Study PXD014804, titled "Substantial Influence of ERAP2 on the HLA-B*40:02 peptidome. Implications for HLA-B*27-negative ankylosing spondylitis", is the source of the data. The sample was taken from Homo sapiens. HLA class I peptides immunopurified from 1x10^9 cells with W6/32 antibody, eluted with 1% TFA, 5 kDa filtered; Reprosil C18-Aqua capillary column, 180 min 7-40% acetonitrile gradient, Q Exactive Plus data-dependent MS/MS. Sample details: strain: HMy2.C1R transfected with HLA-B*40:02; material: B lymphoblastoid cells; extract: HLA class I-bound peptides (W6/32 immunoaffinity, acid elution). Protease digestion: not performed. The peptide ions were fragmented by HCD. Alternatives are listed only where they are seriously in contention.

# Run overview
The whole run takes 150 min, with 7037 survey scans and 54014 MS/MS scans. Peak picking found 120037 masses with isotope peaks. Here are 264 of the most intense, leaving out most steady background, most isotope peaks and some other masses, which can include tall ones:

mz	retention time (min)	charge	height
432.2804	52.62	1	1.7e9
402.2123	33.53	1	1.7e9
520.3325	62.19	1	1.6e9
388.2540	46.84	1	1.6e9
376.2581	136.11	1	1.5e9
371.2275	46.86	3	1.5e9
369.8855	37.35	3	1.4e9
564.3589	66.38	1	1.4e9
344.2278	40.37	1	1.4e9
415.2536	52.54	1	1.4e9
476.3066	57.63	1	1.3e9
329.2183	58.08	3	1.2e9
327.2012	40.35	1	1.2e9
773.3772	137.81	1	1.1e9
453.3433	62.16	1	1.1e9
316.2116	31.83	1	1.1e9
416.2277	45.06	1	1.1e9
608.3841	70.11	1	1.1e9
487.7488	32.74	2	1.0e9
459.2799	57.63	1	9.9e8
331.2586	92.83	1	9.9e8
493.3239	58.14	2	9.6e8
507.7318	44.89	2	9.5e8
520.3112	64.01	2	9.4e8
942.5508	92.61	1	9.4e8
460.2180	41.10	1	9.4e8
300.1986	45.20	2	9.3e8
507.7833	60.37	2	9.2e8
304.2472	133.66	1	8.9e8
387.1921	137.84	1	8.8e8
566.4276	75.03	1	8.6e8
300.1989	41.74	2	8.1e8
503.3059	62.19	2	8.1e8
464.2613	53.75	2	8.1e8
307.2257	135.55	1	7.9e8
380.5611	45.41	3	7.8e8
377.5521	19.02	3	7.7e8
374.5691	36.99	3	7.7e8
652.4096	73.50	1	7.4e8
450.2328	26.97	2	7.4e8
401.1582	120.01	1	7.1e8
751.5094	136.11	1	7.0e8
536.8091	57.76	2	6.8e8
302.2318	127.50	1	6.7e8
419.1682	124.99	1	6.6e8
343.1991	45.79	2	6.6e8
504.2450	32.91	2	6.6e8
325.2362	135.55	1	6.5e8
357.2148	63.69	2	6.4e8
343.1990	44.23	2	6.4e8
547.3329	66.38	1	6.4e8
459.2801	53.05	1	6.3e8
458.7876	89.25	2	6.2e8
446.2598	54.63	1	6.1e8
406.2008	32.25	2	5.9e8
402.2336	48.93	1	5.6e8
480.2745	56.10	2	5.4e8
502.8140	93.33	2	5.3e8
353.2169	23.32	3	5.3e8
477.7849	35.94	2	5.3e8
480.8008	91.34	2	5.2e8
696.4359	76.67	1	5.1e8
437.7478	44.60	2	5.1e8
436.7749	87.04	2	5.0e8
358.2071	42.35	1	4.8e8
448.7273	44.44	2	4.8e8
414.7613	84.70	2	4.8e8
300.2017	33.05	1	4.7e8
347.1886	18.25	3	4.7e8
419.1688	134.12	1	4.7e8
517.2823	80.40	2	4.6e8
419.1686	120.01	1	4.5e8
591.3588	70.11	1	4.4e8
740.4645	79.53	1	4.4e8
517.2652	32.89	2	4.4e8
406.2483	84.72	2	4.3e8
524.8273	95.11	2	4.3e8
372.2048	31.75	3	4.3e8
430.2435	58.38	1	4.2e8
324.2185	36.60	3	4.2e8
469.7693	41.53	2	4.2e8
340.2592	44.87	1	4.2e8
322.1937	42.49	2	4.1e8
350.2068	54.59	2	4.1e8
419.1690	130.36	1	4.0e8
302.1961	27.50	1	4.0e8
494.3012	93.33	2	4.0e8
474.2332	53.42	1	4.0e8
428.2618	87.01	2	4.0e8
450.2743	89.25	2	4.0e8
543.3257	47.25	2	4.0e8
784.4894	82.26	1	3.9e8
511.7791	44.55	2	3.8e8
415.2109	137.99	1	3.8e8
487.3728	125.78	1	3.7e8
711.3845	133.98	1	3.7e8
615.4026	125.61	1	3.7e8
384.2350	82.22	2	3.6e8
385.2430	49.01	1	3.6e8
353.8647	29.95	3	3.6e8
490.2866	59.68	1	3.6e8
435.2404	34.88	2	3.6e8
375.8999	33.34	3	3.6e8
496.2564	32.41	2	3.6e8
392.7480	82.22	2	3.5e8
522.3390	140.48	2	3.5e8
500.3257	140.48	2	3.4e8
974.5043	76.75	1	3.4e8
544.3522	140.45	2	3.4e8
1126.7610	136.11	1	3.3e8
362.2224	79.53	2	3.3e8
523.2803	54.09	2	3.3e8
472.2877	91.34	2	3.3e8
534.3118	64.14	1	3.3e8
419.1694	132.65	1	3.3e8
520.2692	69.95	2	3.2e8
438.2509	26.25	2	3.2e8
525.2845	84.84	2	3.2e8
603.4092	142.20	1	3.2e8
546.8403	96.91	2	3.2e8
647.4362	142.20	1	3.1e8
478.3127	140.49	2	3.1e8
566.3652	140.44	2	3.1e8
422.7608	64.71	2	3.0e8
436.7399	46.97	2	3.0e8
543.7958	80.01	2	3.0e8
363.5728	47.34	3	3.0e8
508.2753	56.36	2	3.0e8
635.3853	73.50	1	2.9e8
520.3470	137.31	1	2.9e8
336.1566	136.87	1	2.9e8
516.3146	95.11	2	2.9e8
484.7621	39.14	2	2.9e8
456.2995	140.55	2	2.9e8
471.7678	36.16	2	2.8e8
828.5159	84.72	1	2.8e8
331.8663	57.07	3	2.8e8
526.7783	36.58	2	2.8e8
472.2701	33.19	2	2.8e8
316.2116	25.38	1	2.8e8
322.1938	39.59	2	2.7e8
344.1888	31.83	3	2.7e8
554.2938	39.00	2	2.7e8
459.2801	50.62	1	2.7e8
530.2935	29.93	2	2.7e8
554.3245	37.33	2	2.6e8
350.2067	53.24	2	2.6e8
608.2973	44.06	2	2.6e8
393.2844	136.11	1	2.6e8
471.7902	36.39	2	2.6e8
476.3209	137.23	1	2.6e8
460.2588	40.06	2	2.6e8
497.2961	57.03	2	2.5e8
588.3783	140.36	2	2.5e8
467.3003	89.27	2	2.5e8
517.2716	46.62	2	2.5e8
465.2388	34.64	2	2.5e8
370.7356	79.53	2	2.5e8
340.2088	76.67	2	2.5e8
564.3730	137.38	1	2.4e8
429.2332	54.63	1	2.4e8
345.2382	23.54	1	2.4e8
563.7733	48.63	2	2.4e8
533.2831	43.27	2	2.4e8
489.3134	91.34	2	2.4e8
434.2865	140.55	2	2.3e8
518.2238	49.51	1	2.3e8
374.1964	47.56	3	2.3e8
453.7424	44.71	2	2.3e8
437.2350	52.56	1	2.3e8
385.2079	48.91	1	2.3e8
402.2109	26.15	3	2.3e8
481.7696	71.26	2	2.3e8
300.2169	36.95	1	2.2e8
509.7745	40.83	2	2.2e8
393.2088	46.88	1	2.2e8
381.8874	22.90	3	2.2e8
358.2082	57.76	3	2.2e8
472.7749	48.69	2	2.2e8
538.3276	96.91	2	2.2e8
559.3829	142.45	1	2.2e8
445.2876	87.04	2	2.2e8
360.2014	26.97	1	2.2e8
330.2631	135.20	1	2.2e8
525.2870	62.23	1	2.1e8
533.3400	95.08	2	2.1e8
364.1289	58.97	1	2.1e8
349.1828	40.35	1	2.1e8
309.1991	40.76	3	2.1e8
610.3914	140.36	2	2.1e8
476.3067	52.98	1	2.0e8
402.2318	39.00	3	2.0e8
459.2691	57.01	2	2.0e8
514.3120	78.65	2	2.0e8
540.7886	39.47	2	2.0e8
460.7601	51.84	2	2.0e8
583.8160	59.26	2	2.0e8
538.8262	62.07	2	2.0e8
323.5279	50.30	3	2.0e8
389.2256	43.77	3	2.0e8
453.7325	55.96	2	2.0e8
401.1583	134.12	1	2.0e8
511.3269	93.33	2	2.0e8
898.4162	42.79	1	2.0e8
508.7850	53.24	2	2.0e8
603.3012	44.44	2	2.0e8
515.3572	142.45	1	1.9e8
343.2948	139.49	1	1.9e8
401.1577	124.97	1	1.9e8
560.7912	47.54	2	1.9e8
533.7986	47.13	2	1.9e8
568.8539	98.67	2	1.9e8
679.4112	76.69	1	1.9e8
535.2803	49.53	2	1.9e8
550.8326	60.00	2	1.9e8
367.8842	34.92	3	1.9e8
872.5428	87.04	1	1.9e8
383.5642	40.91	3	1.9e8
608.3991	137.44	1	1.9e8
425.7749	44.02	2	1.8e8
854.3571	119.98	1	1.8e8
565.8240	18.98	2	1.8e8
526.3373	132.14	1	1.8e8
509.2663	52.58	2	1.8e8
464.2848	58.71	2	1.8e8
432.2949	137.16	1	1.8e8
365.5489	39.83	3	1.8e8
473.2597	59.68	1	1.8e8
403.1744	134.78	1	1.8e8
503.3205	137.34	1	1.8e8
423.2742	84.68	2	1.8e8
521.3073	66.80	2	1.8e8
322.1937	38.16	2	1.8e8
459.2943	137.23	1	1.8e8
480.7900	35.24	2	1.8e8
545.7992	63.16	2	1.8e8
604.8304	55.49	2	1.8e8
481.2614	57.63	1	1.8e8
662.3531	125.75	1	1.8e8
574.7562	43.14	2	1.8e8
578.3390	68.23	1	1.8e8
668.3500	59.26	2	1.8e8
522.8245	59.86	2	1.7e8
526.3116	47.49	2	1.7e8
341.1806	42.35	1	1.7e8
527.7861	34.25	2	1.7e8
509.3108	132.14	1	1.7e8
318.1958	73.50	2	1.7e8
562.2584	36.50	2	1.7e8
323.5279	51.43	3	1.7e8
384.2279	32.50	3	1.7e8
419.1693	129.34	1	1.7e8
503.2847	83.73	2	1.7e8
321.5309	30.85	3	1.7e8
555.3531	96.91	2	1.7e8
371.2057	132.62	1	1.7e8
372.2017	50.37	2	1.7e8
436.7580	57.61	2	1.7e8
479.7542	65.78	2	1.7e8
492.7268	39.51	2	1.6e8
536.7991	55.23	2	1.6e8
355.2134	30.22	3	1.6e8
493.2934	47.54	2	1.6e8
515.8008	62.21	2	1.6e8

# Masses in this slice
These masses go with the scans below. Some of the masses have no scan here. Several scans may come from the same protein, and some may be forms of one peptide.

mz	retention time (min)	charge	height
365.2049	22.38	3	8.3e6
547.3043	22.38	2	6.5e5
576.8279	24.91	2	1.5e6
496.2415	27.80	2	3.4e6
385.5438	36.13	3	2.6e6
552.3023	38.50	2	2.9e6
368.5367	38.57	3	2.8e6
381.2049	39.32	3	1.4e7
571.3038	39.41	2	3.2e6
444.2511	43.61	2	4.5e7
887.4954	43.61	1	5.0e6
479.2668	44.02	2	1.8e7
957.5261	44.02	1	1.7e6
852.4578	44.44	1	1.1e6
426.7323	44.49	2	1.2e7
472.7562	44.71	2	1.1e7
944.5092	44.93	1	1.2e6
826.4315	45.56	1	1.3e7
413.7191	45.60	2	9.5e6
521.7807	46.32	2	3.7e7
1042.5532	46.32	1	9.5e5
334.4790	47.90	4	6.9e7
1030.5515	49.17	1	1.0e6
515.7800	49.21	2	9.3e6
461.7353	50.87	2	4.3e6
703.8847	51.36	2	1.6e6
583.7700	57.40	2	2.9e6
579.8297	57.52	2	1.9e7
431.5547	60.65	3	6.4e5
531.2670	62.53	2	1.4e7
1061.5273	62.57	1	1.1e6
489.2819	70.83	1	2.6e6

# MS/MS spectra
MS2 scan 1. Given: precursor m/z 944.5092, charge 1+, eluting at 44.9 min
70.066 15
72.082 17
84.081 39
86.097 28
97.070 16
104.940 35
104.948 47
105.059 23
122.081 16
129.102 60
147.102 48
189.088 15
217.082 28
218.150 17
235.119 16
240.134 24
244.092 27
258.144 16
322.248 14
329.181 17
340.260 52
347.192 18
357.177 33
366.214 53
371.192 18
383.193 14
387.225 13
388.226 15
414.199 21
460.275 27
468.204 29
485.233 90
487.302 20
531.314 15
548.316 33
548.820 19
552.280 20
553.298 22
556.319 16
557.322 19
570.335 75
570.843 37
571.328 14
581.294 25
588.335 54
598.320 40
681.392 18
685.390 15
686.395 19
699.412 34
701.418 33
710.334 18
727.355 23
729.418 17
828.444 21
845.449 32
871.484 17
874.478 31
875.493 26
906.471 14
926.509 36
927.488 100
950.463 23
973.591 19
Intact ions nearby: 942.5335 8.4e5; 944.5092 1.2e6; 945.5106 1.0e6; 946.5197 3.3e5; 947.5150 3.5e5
Interpretation: NEIGAIEKA
Est. probability: 0.99
From: Growth hormone-inducible transmembrane protein (GHITM, Q9H3K2)
Fragment matches:
84.081: immonium K-NH3
86.097: immonium L/I
218.150: y2
240.134: internal EK-H2O
244.092: b2
258.144: internal EK
329.181: a3
347.192: y3
357.177: b3
371.192: internal EIGA
414.199: b4
460.275: y4
468.204: b5-NH3
485.233: b5
531.314: y5
581.294: b6-NH3
588.335: y6
598.320: b6
701.418: y7
710.334: b7-NH3
727.355: b7

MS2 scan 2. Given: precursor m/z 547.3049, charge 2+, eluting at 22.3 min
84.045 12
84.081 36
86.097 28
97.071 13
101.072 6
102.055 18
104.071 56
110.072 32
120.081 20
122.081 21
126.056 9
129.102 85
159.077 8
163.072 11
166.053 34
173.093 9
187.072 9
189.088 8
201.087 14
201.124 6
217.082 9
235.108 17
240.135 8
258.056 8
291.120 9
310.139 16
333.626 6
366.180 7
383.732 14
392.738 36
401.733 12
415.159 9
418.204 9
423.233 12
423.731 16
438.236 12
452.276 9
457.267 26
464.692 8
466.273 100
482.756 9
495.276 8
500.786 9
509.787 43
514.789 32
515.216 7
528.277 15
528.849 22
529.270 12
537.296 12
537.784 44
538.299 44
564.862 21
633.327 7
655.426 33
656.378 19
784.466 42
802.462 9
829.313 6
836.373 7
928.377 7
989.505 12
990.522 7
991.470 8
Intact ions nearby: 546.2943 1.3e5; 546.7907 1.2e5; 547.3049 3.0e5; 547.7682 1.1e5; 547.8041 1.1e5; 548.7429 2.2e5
Interpretation: RELEKKFSG
Est. probability: 0.98
From: Small ribosomal subunit protein eS7 (RPS7, P62081)
Fragment matches:
84.045: immonium E-H2O
84.081: immonium K-NH3
86.097: immonium L/I
102.055: immonium E
120.081: immonium F
163.072: y2
310.139: y3
383.732: b6-H2O++
392.738: b6++
438.236: y4
457.267: b7-H2O++
466.273: b7++
500.786: b8-H2O++
509.787: b8++
528.277: b4
538.299: prec-H2O++
656.378: b5
784.466: b6

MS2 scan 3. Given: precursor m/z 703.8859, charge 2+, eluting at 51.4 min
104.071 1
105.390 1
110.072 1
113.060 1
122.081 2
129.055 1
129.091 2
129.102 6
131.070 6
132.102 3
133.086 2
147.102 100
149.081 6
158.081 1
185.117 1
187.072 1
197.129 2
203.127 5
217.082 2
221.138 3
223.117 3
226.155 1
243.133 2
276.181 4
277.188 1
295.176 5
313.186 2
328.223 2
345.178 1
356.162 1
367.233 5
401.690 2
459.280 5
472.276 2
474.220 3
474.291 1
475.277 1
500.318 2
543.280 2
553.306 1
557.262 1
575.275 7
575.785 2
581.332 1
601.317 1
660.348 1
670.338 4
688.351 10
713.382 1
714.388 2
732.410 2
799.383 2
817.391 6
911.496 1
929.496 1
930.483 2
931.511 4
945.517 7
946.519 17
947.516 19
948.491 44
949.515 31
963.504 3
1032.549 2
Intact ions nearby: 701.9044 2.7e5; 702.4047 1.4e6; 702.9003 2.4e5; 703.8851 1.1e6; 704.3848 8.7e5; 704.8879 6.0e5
Interpretation: no peptide assigned

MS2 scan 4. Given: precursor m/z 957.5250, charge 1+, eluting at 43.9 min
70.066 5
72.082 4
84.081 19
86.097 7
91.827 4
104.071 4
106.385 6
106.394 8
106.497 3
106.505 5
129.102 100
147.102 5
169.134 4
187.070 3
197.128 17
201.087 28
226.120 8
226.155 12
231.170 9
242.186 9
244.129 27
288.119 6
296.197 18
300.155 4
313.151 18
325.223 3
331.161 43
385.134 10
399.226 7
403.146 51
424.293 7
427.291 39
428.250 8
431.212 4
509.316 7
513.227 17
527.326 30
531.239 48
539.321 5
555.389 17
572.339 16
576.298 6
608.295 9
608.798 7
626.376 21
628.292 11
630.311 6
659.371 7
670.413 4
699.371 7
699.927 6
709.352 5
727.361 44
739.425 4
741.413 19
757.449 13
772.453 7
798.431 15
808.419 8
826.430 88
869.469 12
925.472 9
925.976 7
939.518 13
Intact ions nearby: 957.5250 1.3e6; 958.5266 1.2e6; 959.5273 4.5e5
Interpretation: AESDKPVVI
Est. probability: 0.99
From: Beta/gamma crystallin domain-containing protein 1 (CRYBG1, Q9Y4K1)
Fragment matches:
70.066: immonium P
72.082: immonium V
84.081: immonium K-NH3
86.097: immonium L/I
169.134: internal PV-CO
197.128: internal PV
201.087: b2
226.155: internal KP
231.170: y2
244.129: internal DK
288.119: b3
296.197: internal PVV
313.151: internal SDK-H2O
325.223: internal KPV
331.161: internal SDK
385.134: b4-H2O
403.146: b4
424.293: internal KPVV
427.291: y4
513.227: b5-H2O
531.239: b5
555.389: y5
628.292: b6
670.413: y6
699.371: a7
709.352: b7-H2O
727.361: b7
757.449: y7
798.431: a8
808.419: b8-H2O
826.430: b8
869.469: y8-NH3
939.518: prec-H2O

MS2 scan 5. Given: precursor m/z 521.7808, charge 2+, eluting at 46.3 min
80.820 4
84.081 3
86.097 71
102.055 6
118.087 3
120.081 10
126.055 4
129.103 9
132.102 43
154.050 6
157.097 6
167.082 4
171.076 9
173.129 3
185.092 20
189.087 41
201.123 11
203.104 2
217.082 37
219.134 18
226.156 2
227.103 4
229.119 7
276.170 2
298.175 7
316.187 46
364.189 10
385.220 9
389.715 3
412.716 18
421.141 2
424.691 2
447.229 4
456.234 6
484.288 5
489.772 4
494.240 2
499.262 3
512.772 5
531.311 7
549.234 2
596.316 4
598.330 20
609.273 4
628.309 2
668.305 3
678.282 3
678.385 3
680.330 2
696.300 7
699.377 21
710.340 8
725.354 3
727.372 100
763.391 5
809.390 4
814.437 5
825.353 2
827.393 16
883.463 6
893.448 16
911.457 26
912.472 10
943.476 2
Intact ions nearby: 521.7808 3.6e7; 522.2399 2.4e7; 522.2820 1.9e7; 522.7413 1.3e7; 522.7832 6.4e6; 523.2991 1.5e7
Interpretation: VERVNEPSI
Est. probability: 0.99
From: Apolipoprotein L1 (APOL1, O14791)
Fragment matches:
86.097: immonium L/I
102.055: immonium E
132.102: y1
157.097: internal PS-CO
167.082: internal PS-H2O
185.092: internal PS
201.123: a2
219.134: y2
227.103: internal EP
229.119: b2
298.175: y3-H2O
316.187: y3
364.189: b6++
385.220: b3
412.716: b7++
447.229: b8-H2O++
456.234: b8++
484.288: b4
499.262: internal ERVN
512.772: prec-H2O++
598.330: b5
699.377: a6
710.340: b6-NH3
727.372: b6
814.437: y7
883.463: a8
893.448: b8-H2O
911.457: b8
943.476: y8

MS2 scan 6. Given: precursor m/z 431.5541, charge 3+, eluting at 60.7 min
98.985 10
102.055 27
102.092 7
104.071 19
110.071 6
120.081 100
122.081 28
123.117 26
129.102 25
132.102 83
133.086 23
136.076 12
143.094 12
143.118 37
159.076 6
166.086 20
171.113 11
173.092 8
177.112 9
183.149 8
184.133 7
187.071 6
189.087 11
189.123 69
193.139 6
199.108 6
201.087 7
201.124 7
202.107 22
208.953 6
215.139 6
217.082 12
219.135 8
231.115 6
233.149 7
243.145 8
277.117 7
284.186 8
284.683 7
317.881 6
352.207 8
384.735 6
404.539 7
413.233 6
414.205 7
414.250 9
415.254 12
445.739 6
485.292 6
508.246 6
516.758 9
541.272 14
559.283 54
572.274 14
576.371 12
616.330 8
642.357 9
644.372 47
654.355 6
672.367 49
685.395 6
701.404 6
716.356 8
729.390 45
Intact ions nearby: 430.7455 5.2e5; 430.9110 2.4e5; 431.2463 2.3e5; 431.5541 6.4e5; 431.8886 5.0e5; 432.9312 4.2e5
Interpretation: REKLDEFNEL
Est. probability: 0.65
Other candidates: TLMGVRWGMEL (0.05); anything else (0.30)
Another sequence also explains some of the peaks.
From: Pericentrin (PCNT, O95613), if the peptide is right
Fragment matches, taking the likeliest candidate:
102.055: immonium E
120.081: immonium F
132.102: y1
414.250: b3
508.246: b8-NH3++
516.758: b8++
572.274: b9-H2O++
642.357: b5

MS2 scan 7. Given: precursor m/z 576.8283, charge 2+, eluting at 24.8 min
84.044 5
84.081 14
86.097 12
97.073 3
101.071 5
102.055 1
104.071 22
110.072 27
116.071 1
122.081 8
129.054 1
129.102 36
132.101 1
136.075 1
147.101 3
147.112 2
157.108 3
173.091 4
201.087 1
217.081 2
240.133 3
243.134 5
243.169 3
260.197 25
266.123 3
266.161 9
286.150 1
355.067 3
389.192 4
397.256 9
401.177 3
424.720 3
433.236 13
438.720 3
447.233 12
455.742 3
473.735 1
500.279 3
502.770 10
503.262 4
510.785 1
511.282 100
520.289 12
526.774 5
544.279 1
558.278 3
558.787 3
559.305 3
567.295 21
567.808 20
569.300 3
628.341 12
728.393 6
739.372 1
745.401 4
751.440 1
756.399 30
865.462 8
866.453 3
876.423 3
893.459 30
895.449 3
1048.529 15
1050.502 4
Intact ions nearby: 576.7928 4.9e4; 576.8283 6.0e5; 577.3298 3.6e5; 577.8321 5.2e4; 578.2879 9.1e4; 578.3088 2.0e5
Interpretation: RETLQQHKL
Est. probability: 0.99
From: Endoplasmin (HSP90B1, P14625)
Fragment matches:
84.044: immonium E-H2O
84.081: immonium K-NH3
86.097: immonium L/I
101.071: immonium Q
102.055: immonium E
110.072: immonium H
132.101: y1
243.169: y2-NH3
260.197: y2
266.123: internal QH
266.161: internal HK
286.150: b2
397.256: y3
438.720: b7-NH3++
447.233: b7++
500.279: b4
502.770: b8-NH3++
511.282: b8++
628.341: b5
739.372: b6-NH3
756.399: b6
865.462: a7
893.459: b7

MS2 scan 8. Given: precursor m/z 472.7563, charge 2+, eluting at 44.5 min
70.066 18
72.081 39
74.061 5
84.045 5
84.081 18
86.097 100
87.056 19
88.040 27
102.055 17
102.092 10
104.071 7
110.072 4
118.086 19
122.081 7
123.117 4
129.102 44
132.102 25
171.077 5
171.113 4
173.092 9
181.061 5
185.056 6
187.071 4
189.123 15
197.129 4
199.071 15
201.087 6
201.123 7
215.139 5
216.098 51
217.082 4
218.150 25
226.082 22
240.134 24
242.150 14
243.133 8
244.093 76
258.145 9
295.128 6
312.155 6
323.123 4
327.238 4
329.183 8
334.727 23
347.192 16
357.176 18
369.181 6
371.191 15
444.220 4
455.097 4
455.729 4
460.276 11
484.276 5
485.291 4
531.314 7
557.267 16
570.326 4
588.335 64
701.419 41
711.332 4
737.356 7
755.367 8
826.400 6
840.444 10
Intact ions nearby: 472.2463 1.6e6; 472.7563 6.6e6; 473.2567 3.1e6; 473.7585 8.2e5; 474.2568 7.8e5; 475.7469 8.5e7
The same neutral mass as scan 1, in a different charge state and at about the same time. Recurring here: scan 1's b2, b3, y2, y3, y4, y5, y6 and y7.
Interpretation: NEIGAIEKA
Est. probability: 0.99
From: Growth hormone-inducible transmembrane protein (GHITM, Q9H3K2)
Fragment matches:
84.045: immonium E-H2O
84.081: immonium K-NH3
86.097: immonium L/I
87.056: a1
102.055: immonium E
171.113: internal IG
201.123: y2-NH3
215.139: internal EI-CO
216.098: a2
218.150: y2
226.082: b2-H2O
240.134: internal EK-H2O
242.150: internal IGA
243.133: internal EI
244.093: b2
258.145: internal EK
329.183: a3
347.192: y3
357.176: b3
371.191: internal EIGA
460.276: y4
531.314: y5
570.326: y6-H2O
588.335: y6
701.419: y7

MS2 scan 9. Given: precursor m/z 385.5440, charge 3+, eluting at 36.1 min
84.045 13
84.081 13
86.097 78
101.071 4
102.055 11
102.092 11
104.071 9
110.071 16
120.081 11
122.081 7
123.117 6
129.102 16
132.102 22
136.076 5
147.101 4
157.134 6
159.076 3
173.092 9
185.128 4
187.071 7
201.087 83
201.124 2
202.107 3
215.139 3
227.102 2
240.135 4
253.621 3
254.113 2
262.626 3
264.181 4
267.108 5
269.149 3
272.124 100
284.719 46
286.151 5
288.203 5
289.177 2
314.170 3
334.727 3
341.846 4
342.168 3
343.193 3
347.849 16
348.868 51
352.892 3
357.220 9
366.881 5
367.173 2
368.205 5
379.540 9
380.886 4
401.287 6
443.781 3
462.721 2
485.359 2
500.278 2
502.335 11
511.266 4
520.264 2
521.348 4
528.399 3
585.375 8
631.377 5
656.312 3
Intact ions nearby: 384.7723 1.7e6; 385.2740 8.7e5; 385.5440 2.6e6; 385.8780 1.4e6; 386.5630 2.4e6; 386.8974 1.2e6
Interpretation: HEKEETLRL
Est. probability: 0.99
From: Pericentrin (PCNT, O95613)
Fragment matches:
84.045: immonium E-H2O
84.081: immonium K-NH3
86.097: immonium L/I
102.055: immonium E
110.071: immonium H
132.102: y1
253.621: b4-H2O++
254.113: b4-NH3++
262.626: b4++
267.108: b2
288.203: y2
379.540: prec-H2O+++
401.287: y3
500.278: y8-H2O++
502.335: y4
631.377: y5

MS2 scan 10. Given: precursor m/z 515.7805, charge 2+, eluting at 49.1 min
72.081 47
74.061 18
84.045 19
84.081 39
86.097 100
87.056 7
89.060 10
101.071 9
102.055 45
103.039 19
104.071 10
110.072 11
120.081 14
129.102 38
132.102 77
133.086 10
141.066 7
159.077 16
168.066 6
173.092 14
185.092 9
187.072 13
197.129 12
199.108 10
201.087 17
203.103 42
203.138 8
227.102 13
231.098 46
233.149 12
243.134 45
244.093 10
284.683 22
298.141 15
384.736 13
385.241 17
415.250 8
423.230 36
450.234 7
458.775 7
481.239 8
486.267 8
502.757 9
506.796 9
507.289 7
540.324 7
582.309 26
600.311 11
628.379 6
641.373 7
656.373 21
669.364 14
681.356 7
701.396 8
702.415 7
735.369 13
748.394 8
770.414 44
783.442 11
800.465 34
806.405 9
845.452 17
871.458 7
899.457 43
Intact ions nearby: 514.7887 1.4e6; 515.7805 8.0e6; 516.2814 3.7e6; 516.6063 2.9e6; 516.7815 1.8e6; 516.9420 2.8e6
Interpretation: TEVRVANEL
Est. probability: 0.99
From: Solute carrier family 66 member 2 (SLC66A2, Q8N2U9)
Fragment matches:
72.081: immonium V
74.061: a1
84.045: immonium E-H2O
86.097: immonium L/I
87.056: immonium N
102.055: immonium E
132.102: y1
203.103: a2
231.098: b2
243.134: y2-H2O
244.093: internal NE
450.234: b8++
486.267: b4
628.379: a6
656.373: b6
701.396: y6
770.414: b7
783.442: y7-NH3
800.465: y7
871.458: a8
899.457: b8

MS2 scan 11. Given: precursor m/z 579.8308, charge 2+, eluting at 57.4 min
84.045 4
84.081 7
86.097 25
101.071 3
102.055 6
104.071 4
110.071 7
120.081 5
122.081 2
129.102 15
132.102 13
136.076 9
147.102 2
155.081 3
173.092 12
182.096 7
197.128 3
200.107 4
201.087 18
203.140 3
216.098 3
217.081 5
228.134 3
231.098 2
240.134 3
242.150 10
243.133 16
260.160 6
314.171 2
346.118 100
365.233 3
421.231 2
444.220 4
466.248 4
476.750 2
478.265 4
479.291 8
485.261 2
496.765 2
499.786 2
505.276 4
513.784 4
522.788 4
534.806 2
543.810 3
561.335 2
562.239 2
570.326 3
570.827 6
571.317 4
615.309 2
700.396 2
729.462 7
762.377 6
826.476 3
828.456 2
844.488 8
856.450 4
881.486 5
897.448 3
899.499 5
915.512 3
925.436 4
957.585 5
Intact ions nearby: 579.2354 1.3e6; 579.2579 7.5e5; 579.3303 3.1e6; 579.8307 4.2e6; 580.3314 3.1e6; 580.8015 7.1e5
Interpretation: none found

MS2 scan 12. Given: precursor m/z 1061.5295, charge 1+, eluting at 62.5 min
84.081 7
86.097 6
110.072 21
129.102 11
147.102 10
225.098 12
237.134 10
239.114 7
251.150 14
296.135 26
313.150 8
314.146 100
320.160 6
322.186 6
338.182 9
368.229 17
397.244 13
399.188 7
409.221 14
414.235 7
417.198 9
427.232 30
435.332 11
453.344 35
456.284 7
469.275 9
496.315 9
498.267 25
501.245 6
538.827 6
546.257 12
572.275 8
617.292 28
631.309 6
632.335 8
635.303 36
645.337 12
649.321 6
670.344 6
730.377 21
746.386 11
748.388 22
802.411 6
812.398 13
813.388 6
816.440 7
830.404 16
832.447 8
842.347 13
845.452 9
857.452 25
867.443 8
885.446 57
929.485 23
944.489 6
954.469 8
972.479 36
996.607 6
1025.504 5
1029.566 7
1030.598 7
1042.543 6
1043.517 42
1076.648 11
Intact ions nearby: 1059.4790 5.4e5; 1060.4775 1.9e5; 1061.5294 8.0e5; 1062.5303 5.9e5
Interpretation: SEVTFALHSA
Est. probability: 0.99
From: Angio-associated migratory cell protein (AAMP, Q13685)
Fragment matches:
86.097: immonium L/I
110.072: immonium H
225.098: internal HS
251.150: internal LH
296.135: y3-H2O
314.146: y3
320.160: internal TFA
322.186: internal ALH
338.182: internal LHS
409.221: y4-H2O
417.198: b4
427.232: y4
498.267: y5
546.257: b5-H2O
617.292: b6-H2O
635.303: b6
645.337: y6
730.377: b7-H2O
746.386: y7
748.388: b7
845.452: y8
857.452: a8
867.443: b8-H2O
885.446: b8
944.489: a9
954.469: b9-H2O
972.479: b9
1043.517: prec-H2O

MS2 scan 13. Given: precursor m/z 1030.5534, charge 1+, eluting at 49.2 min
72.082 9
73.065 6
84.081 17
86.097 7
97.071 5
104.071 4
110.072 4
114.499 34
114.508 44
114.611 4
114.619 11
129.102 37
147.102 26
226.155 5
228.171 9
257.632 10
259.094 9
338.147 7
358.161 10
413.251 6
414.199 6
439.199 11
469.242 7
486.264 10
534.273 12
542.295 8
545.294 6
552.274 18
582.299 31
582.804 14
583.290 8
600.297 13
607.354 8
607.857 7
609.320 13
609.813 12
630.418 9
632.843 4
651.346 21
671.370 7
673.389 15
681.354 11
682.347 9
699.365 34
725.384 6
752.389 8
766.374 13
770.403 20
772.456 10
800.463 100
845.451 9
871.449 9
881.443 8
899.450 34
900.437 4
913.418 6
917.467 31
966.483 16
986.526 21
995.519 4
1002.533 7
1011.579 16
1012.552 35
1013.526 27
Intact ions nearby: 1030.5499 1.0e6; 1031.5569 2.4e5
Same neutral mass as scan 10, in a different charge state and at about the same time. Shared peaks include that scan's b4, b7, b8 and y7.
Interpretation: TEVRVANEL
Est. probability: 0.90
Other candidates: EEVGRKAEL (0.10)
Another sequence also explains some of the peaks.
From: Solute carrier family 66 member 2 (SLC66A2, Q8N2U9)
Fragment matches, taking the likeliest candidate:
72.082: immonium V
86.097: immonium L/I
414.199: internal VANE
469.242: b4-NH3
486.264: b4
545.294: y5
752.389: b7-H2O
770.403: b7
800.463: y7
881.443: b8-H2O
899.450: b8
1012.552: prec-H2O
1013.526: prec-NH3

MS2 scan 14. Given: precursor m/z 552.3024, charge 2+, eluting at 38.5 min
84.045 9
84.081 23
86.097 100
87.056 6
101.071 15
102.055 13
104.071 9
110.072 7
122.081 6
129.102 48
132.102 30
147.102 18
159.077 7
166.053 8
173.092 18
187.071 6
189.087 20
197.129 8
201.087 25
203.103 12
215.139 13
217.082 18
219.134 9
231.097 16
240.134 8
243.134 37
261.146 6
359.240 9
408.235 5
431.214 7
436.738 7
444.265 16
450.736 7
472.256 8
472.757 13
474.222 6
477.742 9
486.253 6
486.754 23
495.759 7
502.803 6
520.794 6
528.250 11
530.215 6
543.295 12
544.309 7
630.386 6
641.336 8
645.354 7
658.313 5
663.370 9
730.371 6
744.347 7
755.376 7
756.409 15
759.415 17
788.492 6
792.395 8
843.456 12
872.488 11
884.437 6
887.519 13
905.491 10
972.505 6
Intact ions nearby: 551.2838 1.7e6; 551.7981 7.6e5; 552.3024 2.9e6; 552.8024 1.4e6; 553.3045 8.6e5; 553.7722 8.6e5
Interpretation: SEKEKQLEL
Est. probability: 0.99
From: Pericentrin (PCNT, O95613)
Fragment matches:
84.045: immonium E-H2O
84.081: immonium K-NH3
86.097: immonium L/I
101.071: immonium Q
102.055: immonium E
132.102: y1
189.087: a2
217.082: b2
243.134: y2-H2O
261.146: y2
444.265: y7++
474.222: b4
477.742: b8-H2O++
486.754: b8++
543.295: prec-H2O++
630.386: y5
730.371: b6
759.415: y6
843.456: b7
887.519: y7
972.505: b8

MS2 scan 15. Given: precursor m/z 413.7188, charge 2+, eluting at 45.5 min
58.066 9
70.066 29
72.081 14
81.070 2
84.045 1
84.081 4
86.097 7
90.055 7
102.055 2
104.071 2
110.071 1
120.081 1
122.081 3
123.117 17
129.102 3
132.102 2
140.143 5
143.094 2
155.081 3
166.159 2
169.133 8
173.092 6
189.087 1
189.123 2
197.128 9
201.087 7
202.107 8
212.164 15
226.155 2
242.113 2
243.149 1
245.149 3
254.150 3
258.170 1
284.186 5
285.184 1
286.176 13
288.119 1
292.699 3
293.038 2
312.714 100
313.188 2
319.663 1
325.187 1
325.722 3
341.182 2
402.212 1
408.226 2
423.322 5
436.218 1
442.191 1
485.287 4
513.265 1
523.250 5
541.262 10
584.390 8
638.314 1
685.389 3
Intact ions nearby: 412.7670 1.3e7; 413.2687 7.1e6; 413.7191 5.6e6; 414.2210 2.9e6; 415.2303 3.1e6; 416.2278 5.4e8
Interpretation: AESPGVPVA
Est. probability: 0.99
From: Xylosyltransferase 2 (XYLT2, Q9H1B5)
Fragment matches:
70.066: immonium P
72.081: immonium V
84.045: immonium E-H2O
90.055: y1
102.055: immonium E
173.092: a2
189.123: y2
201.087: b2
242.113: internal SPG
254.150: internal PGV
286.176: y3
288.119: b3
341.182: internal SPGV
442.191: b5
513.265: a6
523.250: b6-H2O
541.262: b6
638.314: b7

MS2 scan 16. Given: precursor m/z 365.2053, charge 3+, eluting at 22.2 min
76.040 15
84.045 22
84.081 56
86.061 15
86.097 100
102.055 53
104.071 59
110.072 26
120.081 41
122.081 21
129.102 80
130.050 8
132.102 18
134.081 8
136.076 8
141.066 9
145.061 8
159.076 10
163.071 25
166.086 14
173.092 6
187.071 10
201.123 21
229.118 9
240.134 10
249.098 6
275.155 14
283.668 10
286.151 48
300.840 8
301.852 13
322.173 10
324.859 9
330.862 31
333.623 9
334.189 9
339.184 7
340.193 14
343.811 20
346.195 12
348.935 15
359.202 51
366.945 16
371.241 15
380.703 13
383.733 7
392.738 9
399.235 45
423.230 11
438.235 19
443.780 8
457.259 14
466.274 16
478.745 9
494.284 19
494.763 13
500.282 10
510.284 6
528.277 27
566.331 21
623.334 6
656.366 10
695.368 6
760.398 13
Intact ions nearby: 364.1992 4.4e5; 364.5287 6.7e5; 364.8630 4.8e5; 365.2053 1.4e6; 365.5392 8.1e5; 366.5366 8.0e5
The same neutral mass as scan 2, in a different charge state and at about the same time. The peaks in common include that scan's b4, b5, b6++, b7++, y2 and y4.
Interpretation: RELEKKFSG
Est. probability: 0.99
From: Small ribosomal subunit protein eS7 (RPS7, P62081)
Fragment matches:
76.040: y1
84.045: immonium E-H2O
84.081: immonium K-NH3
86.097: immonium L/I
102.055: immonium E
120.081: immonium F
145.061: y2-H2O
163.071: y2
275.155: y5-NH3++
283.668: y5++
286.151: b2
339.184: y6-H2O++
359.202: prec-H2O+++
371.241: a3
383.733: b6-H2O++
392.738: b6++
399.235: b3
438.235: y4
466.274: b7++
500.282: a4
528.277: b4
566.331: y5
656.366: b5
695.368: y6

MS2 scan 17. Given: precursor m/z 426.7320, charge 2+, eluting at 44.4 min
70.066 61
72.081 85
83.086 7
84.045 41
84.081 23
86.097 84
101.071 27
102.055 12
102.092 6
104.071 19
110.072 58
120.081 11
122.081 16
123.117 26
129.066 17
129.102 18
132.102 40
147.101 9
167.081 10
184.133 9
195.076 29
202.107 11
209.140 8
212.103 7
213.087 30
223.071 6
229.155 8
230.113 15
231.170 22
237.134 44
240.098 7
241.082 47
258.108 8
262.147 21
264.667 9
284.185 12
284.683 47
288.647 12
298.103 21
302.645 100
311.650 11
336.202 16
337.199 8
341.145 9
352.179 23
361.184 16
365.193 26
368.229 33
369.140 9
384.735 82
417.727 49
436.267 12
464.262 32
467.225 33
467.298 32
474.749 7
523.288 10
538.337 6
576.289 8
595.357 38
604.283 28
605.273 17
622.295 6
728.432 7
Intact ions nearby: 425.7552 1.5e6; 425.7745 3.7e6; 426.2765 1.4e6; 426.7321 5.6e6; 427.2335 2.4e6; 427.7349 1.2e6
Interpretation: QEGAVHVL
Est. probability: 0.99
From: Sorting nexin-14 (SNX14, Q9Y5W7)
Fragment matches:
72.081: immonium V
84.045: immonium E-H2O
86.097: immonium L/I
101.071: a1
102.055: immonium E
110.072: immonium H
129.066: internal GA
132.102: y1
209.140: internal VH-CO
230.113: a2
231.170: y2
237.134: internal VH
240.098: b2-H2O
241.082: b2-NH3
258.108: b2
298.103: b3-NH3
302.645: b6-H2O++
311.650: b6++
336.202: internal VHV
352.179: b7-H2O++
361.184: b7++
365.193: internal GAVH
368.229: y3
369.140: b4-NH3
417.727: prec-H2O++
467.225: b5-H2O
467.298: y4
538.337: y5
595.357: y6
604.283: b6-H2O
605.273: b6-NH3
622.295: b6

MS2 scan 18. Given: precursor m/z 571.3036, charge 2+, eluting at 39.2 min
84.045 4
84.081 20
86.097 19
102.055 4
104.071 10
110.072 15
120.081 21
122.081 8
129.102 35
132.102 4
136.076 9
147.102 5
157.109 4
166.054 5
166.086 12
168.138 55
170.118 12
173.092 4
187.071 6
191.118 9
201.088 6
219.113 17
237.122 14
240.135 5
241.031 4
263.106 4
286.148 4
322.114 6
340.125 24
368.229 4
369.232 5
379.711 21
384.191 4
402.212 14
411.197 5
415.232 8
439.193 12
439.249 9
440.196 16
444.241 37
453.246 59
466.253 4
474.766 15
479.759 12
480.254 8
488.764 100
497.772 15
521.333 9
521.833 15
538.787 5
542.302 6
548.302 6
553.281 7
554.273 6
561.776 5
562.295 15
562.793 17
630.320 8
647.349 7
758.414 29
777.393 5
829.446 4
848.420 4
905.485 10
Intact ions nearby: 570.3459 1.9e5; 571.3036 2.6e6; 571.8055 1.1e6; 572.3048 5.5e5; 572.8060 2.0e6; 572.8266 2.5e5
Interpretation: REKSEKFAF
Est. probability: 0.99
From: Endoplasmin (HSP90B1, P14625)
Fragment matches:
84.045: immonium E-H2O
84.081: immonium K-NH3
102.055: immonium E
120.081: immonium F
166.086: y1
219.113: y2-H2O
237.122: y2
286.148: b2
379.711: b6++
384.191: y3
444.241: b7-H2O++
453.246: b7++
479.759: b8-H2O++
480.254: b8-NH3++
488.764: b8++
562.295: prec-H2O++
562.793: prec-NH3++
630.320: b5
758.414: b6
905.485: b7

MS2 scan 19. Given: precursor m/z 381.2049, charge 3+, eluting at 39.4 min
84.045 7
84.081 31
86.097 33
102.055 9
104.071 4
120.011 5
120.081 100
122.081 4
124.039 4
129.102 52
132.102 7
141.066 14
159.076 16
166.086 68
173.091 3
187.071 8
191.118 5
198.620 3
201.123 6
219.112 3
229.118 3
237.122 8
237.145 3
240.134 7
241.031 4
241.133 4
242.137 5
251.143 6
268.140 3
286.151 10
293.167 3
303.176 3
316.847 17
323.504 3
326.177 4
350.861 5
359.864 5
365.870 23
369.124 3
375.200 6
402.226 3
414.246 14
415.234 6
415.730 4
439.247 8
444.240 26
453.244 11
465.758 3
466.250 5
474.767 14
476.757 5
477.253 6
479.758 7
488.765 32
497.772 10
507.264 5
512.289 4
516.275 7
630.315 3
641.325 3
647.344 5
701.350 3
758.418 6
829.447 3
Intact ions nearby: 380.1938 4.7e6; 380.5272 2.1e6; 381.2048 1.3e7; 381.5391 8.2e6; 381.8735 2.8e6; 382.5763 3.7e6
Same neutral mass as scan 18, at another charge and at about the same time. Shared peaks include scan 18's b2, b5, b6, b7++, b8++, y1 and y2.
Interpretation: REKSEKFAF
Est. probability: 0.99
From: Endoplasmin (HSP90B1, P14625)
Fragment matches:
84.045: immonium E-H2O
84.081: immonium K-NH3
102.055: immonium E
120.081: immonium F
166.086: y1
198.620: b3-H2O++
219.112: y2-H2O
237.122: y2
242.137: b4-H2O++
251.143: b4++
268.140: b2-H2O
286.151: b2
375.200: prec-H2O+++
414.246: b3
444.240: b7-H2O++
453.244: b7++
479.758: b8-H2O++
488.765: b8++
512.289: y4
630.315: b5
641.325: y5
758.418: b6

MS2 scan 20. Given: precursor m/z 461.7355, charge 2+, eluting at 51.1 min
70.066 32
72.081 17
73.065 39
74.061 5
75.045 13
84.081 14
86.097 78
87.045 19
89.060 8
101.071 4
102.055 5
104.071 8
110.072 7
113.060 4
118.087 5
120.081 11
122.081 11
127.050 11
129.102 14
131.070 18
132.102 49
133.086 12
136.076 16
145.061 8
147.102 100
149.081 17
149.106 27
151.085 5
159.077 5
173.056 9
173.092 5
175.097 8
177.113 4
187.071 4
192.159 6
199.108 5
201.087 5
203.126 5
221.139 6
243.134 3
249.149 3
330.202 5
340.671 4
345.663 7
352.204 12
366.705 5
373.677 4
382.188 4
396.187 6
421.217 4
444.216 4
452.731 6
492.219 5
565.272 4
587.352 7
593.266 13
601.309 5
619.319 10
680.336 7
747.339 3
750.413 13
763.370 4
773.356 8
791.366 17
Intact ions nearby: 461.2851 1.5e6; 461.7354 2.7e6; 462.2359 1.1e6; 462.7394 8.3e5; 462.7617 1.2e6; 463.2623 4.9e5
Interpretation: GDYRTPTL
Est. probability: 0.99
From: Protein bicaudal D homolog 1 (BICD1, Q96G01)
Fragment matches:
70.066: immonium P
74.061: immonium T
86.097: immonium L/I
132.102: y1
136.076: immonium Y
145.061: a2
173.056: b2
330.202: y3
345.663: b6++
366.705: y6-H2O++
396.187: b7++
421.217: internal YRT
452.731: prec-H2O++
492.219: b4
565.272: a5
587.352: y5
593.266: b5
750.413: y6
763.370: a7
773.356: b7-H2O
791.366: b7

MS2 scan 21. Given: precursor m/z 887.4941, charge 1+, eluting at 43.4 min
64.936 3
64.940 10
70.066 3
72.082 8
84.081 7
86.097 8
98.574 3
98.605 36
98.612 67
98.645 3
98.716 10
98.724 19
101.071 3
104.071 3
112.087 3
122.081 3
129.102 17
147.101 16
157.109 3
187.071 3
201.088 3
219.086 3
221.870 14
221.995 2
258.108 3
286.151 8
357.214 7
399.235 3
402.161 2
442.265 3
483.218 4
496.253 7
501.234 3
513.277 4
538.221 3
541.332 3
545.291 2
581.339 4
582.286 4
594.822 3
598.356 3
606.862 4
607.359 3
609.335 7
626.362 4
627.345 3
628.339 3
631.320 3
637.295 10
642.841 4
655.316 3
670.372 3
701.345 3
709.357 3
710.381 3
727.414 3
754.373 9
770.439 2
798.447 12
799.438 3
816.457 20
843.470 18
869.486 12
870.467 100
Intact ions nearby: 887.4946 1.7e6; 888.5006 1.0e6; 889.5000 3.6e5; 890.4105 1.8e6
Interpretation: RELNITAA
Est. probability: 0.98
From: Small ribosomal subunit protein eS7 (RPS7, P62081)
Fragment matches:
86.097: immonium L/I
112.087: immonium R-NH3
286.151: b2
357.214: y4-H2O
399.235: b3
442.265: internal LNIT
496.253: b4-NH3
513.277: b4
609.335: b5-NH3
626.362: b5
710.381: b6-NH3
727.414: b6
798.447: b7
869.486: prec-H2O
870.467: prec-NH3

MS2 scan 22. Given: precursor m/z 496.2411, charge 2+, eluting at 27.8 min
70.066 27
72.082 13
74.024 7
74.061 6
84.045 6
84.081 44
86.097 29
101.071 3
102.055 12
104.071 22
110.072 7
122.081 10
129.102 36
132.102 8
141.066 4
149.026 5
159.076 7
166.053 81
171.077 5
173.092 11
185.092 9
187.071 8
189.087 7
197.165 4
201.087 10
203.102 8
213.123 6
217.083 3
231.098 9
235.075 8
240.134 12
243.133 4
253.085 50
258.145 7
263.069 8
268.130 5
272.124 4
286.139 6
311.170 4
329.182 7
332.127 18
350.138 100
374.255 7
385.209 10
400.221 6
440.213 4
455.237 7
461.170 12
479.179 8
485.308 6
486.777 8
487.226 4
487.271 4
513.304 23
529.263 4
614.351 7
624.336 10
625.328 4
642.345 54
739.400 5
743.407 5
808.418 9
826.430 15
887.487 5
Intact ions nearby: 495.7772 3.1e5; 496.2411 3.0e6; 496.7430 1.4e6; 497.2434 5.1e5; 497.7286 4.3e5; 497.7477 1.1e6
Interpretation: KEAALEPSM[+15.9949]
Est. probability: 0.99
From: Growth hormone-inducible transmembrane protein (GHITM, Q9H3K2)
Fragment matches:
70.066: immonium P
84.045: immonium E-H2O
84.081: immonium K-NH3
86.097: immonium L/I
102.055: immonium E
166.053: y1
173.092: internal EA-CO
185.092: internal PS
189.087: y2-CH4SO
201.087: internal EA
235.075: y2-H2O
240.134: b2-H2O
243.133: internal LE
253.085: y2
258.145: b2
272.124: internal EAA
286.139: y3-CH4SO
311.170: b3-H2O
329.182: b3
332.127: y3-H2O
350.138: y3
385.209: internal EAAL
400.221: b4
461.170: y4-H2O
479.179: y4
485.308: a5
513.304: b5
614.351: a6
624.336: b6-H2O
642.345: b6
739.400: b7
808.418: b8-H2O
826.430: b8

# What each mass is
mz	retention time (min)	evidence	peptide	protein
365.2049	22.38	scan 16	RELEKKFSG	RPS7
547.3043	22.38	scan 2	RELEKKFSG	RPS7
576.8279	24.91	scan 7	RETLQQHKL	HSP90B1
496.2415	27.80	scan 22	KEAALEPSM[+15.9949]	GHITM
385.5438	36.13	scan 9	HEKEETLRL	PCNT
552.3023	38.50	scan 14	SEKEKQLEL	PCNT
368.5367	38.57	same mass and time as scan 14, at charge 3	SEKEKQLEL	PCNT
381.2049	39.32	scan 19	REKSEKFAF	HSP90B1
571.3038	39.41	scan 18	REKSEKFAF	HSP90B1
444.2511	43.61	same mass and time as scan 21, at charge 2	RELNITAA	RPS7
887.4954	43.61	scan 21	RELNITAA	RPS7
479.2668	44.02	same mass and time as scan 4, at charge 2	AESDKPVVI	CRYBG1
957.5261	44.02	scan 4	AESDKPVVI	CRYBG1
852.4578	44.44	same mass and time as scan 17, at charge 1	QEGAVHVL	SNX14
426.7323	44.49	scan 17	QEGAVHVL	SNX14
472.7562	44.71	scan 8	NEIGAIEKA	GHITM
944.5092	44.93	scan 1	NEIGAIEKA	GHITM
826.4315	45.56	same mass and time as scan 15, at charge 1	AESPGVPVA	XYLT2
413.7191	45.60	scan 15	AESPGVPVA	XYLT2
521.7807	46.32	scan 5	VERVNEPSI	APOL1
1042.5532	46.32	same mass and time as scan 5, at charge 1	VERVNEPSI	APOL1
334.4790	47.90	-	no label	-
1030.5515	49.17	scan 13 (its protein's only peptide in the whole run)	TEVRVANEL	SLC66A2 (rests on one peptide)
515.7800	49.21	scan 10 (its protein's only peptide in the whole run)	TEVRVANEL	SLC66A2 (rests on one peptide)
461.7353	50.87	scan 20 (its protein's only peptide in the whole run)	GDYRTPTL	BICD1 (rests on one peptide)
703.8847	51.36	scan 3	no label	-
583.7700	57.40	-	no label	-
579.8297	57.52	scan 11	no label	-
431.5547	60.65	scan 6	REKLDEFNEL (uncertain)	PCNT, if the peptide is right
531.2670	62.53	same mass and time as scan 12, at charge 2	SEVTFALHSA	AAMP
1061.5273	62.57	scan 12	SEVTFALHSA	AAMP
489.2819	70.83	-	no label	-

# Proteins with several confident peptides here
- Scans 1, 8 and 22: 2 peptides of Growth hormone-inducible transmembrane protein (GHITM, Q9H3K2). These scans cover residues 63-71 and 105-113 of its 345 residues.
- Scans 2, 16 and 21: 2 peptides of Small ribosomal subunit protein eS7 (RPS7, P62081). These scans cover residues 41-48 and 81-89 of its 194 residues.
- Scans 7, 18 and 19: 2 peptides of Endoplasmin (HSP90B1, P14625). These scans cover residues 70-78 and 448-456 of its 803 residues.
- Scans 9 and 14: 2 peptides of Pericentrin (PCNT, O95613). These scans cover residues 441-449 and 1067-1075 of its 3336 residues. Scan 6 may belong here too.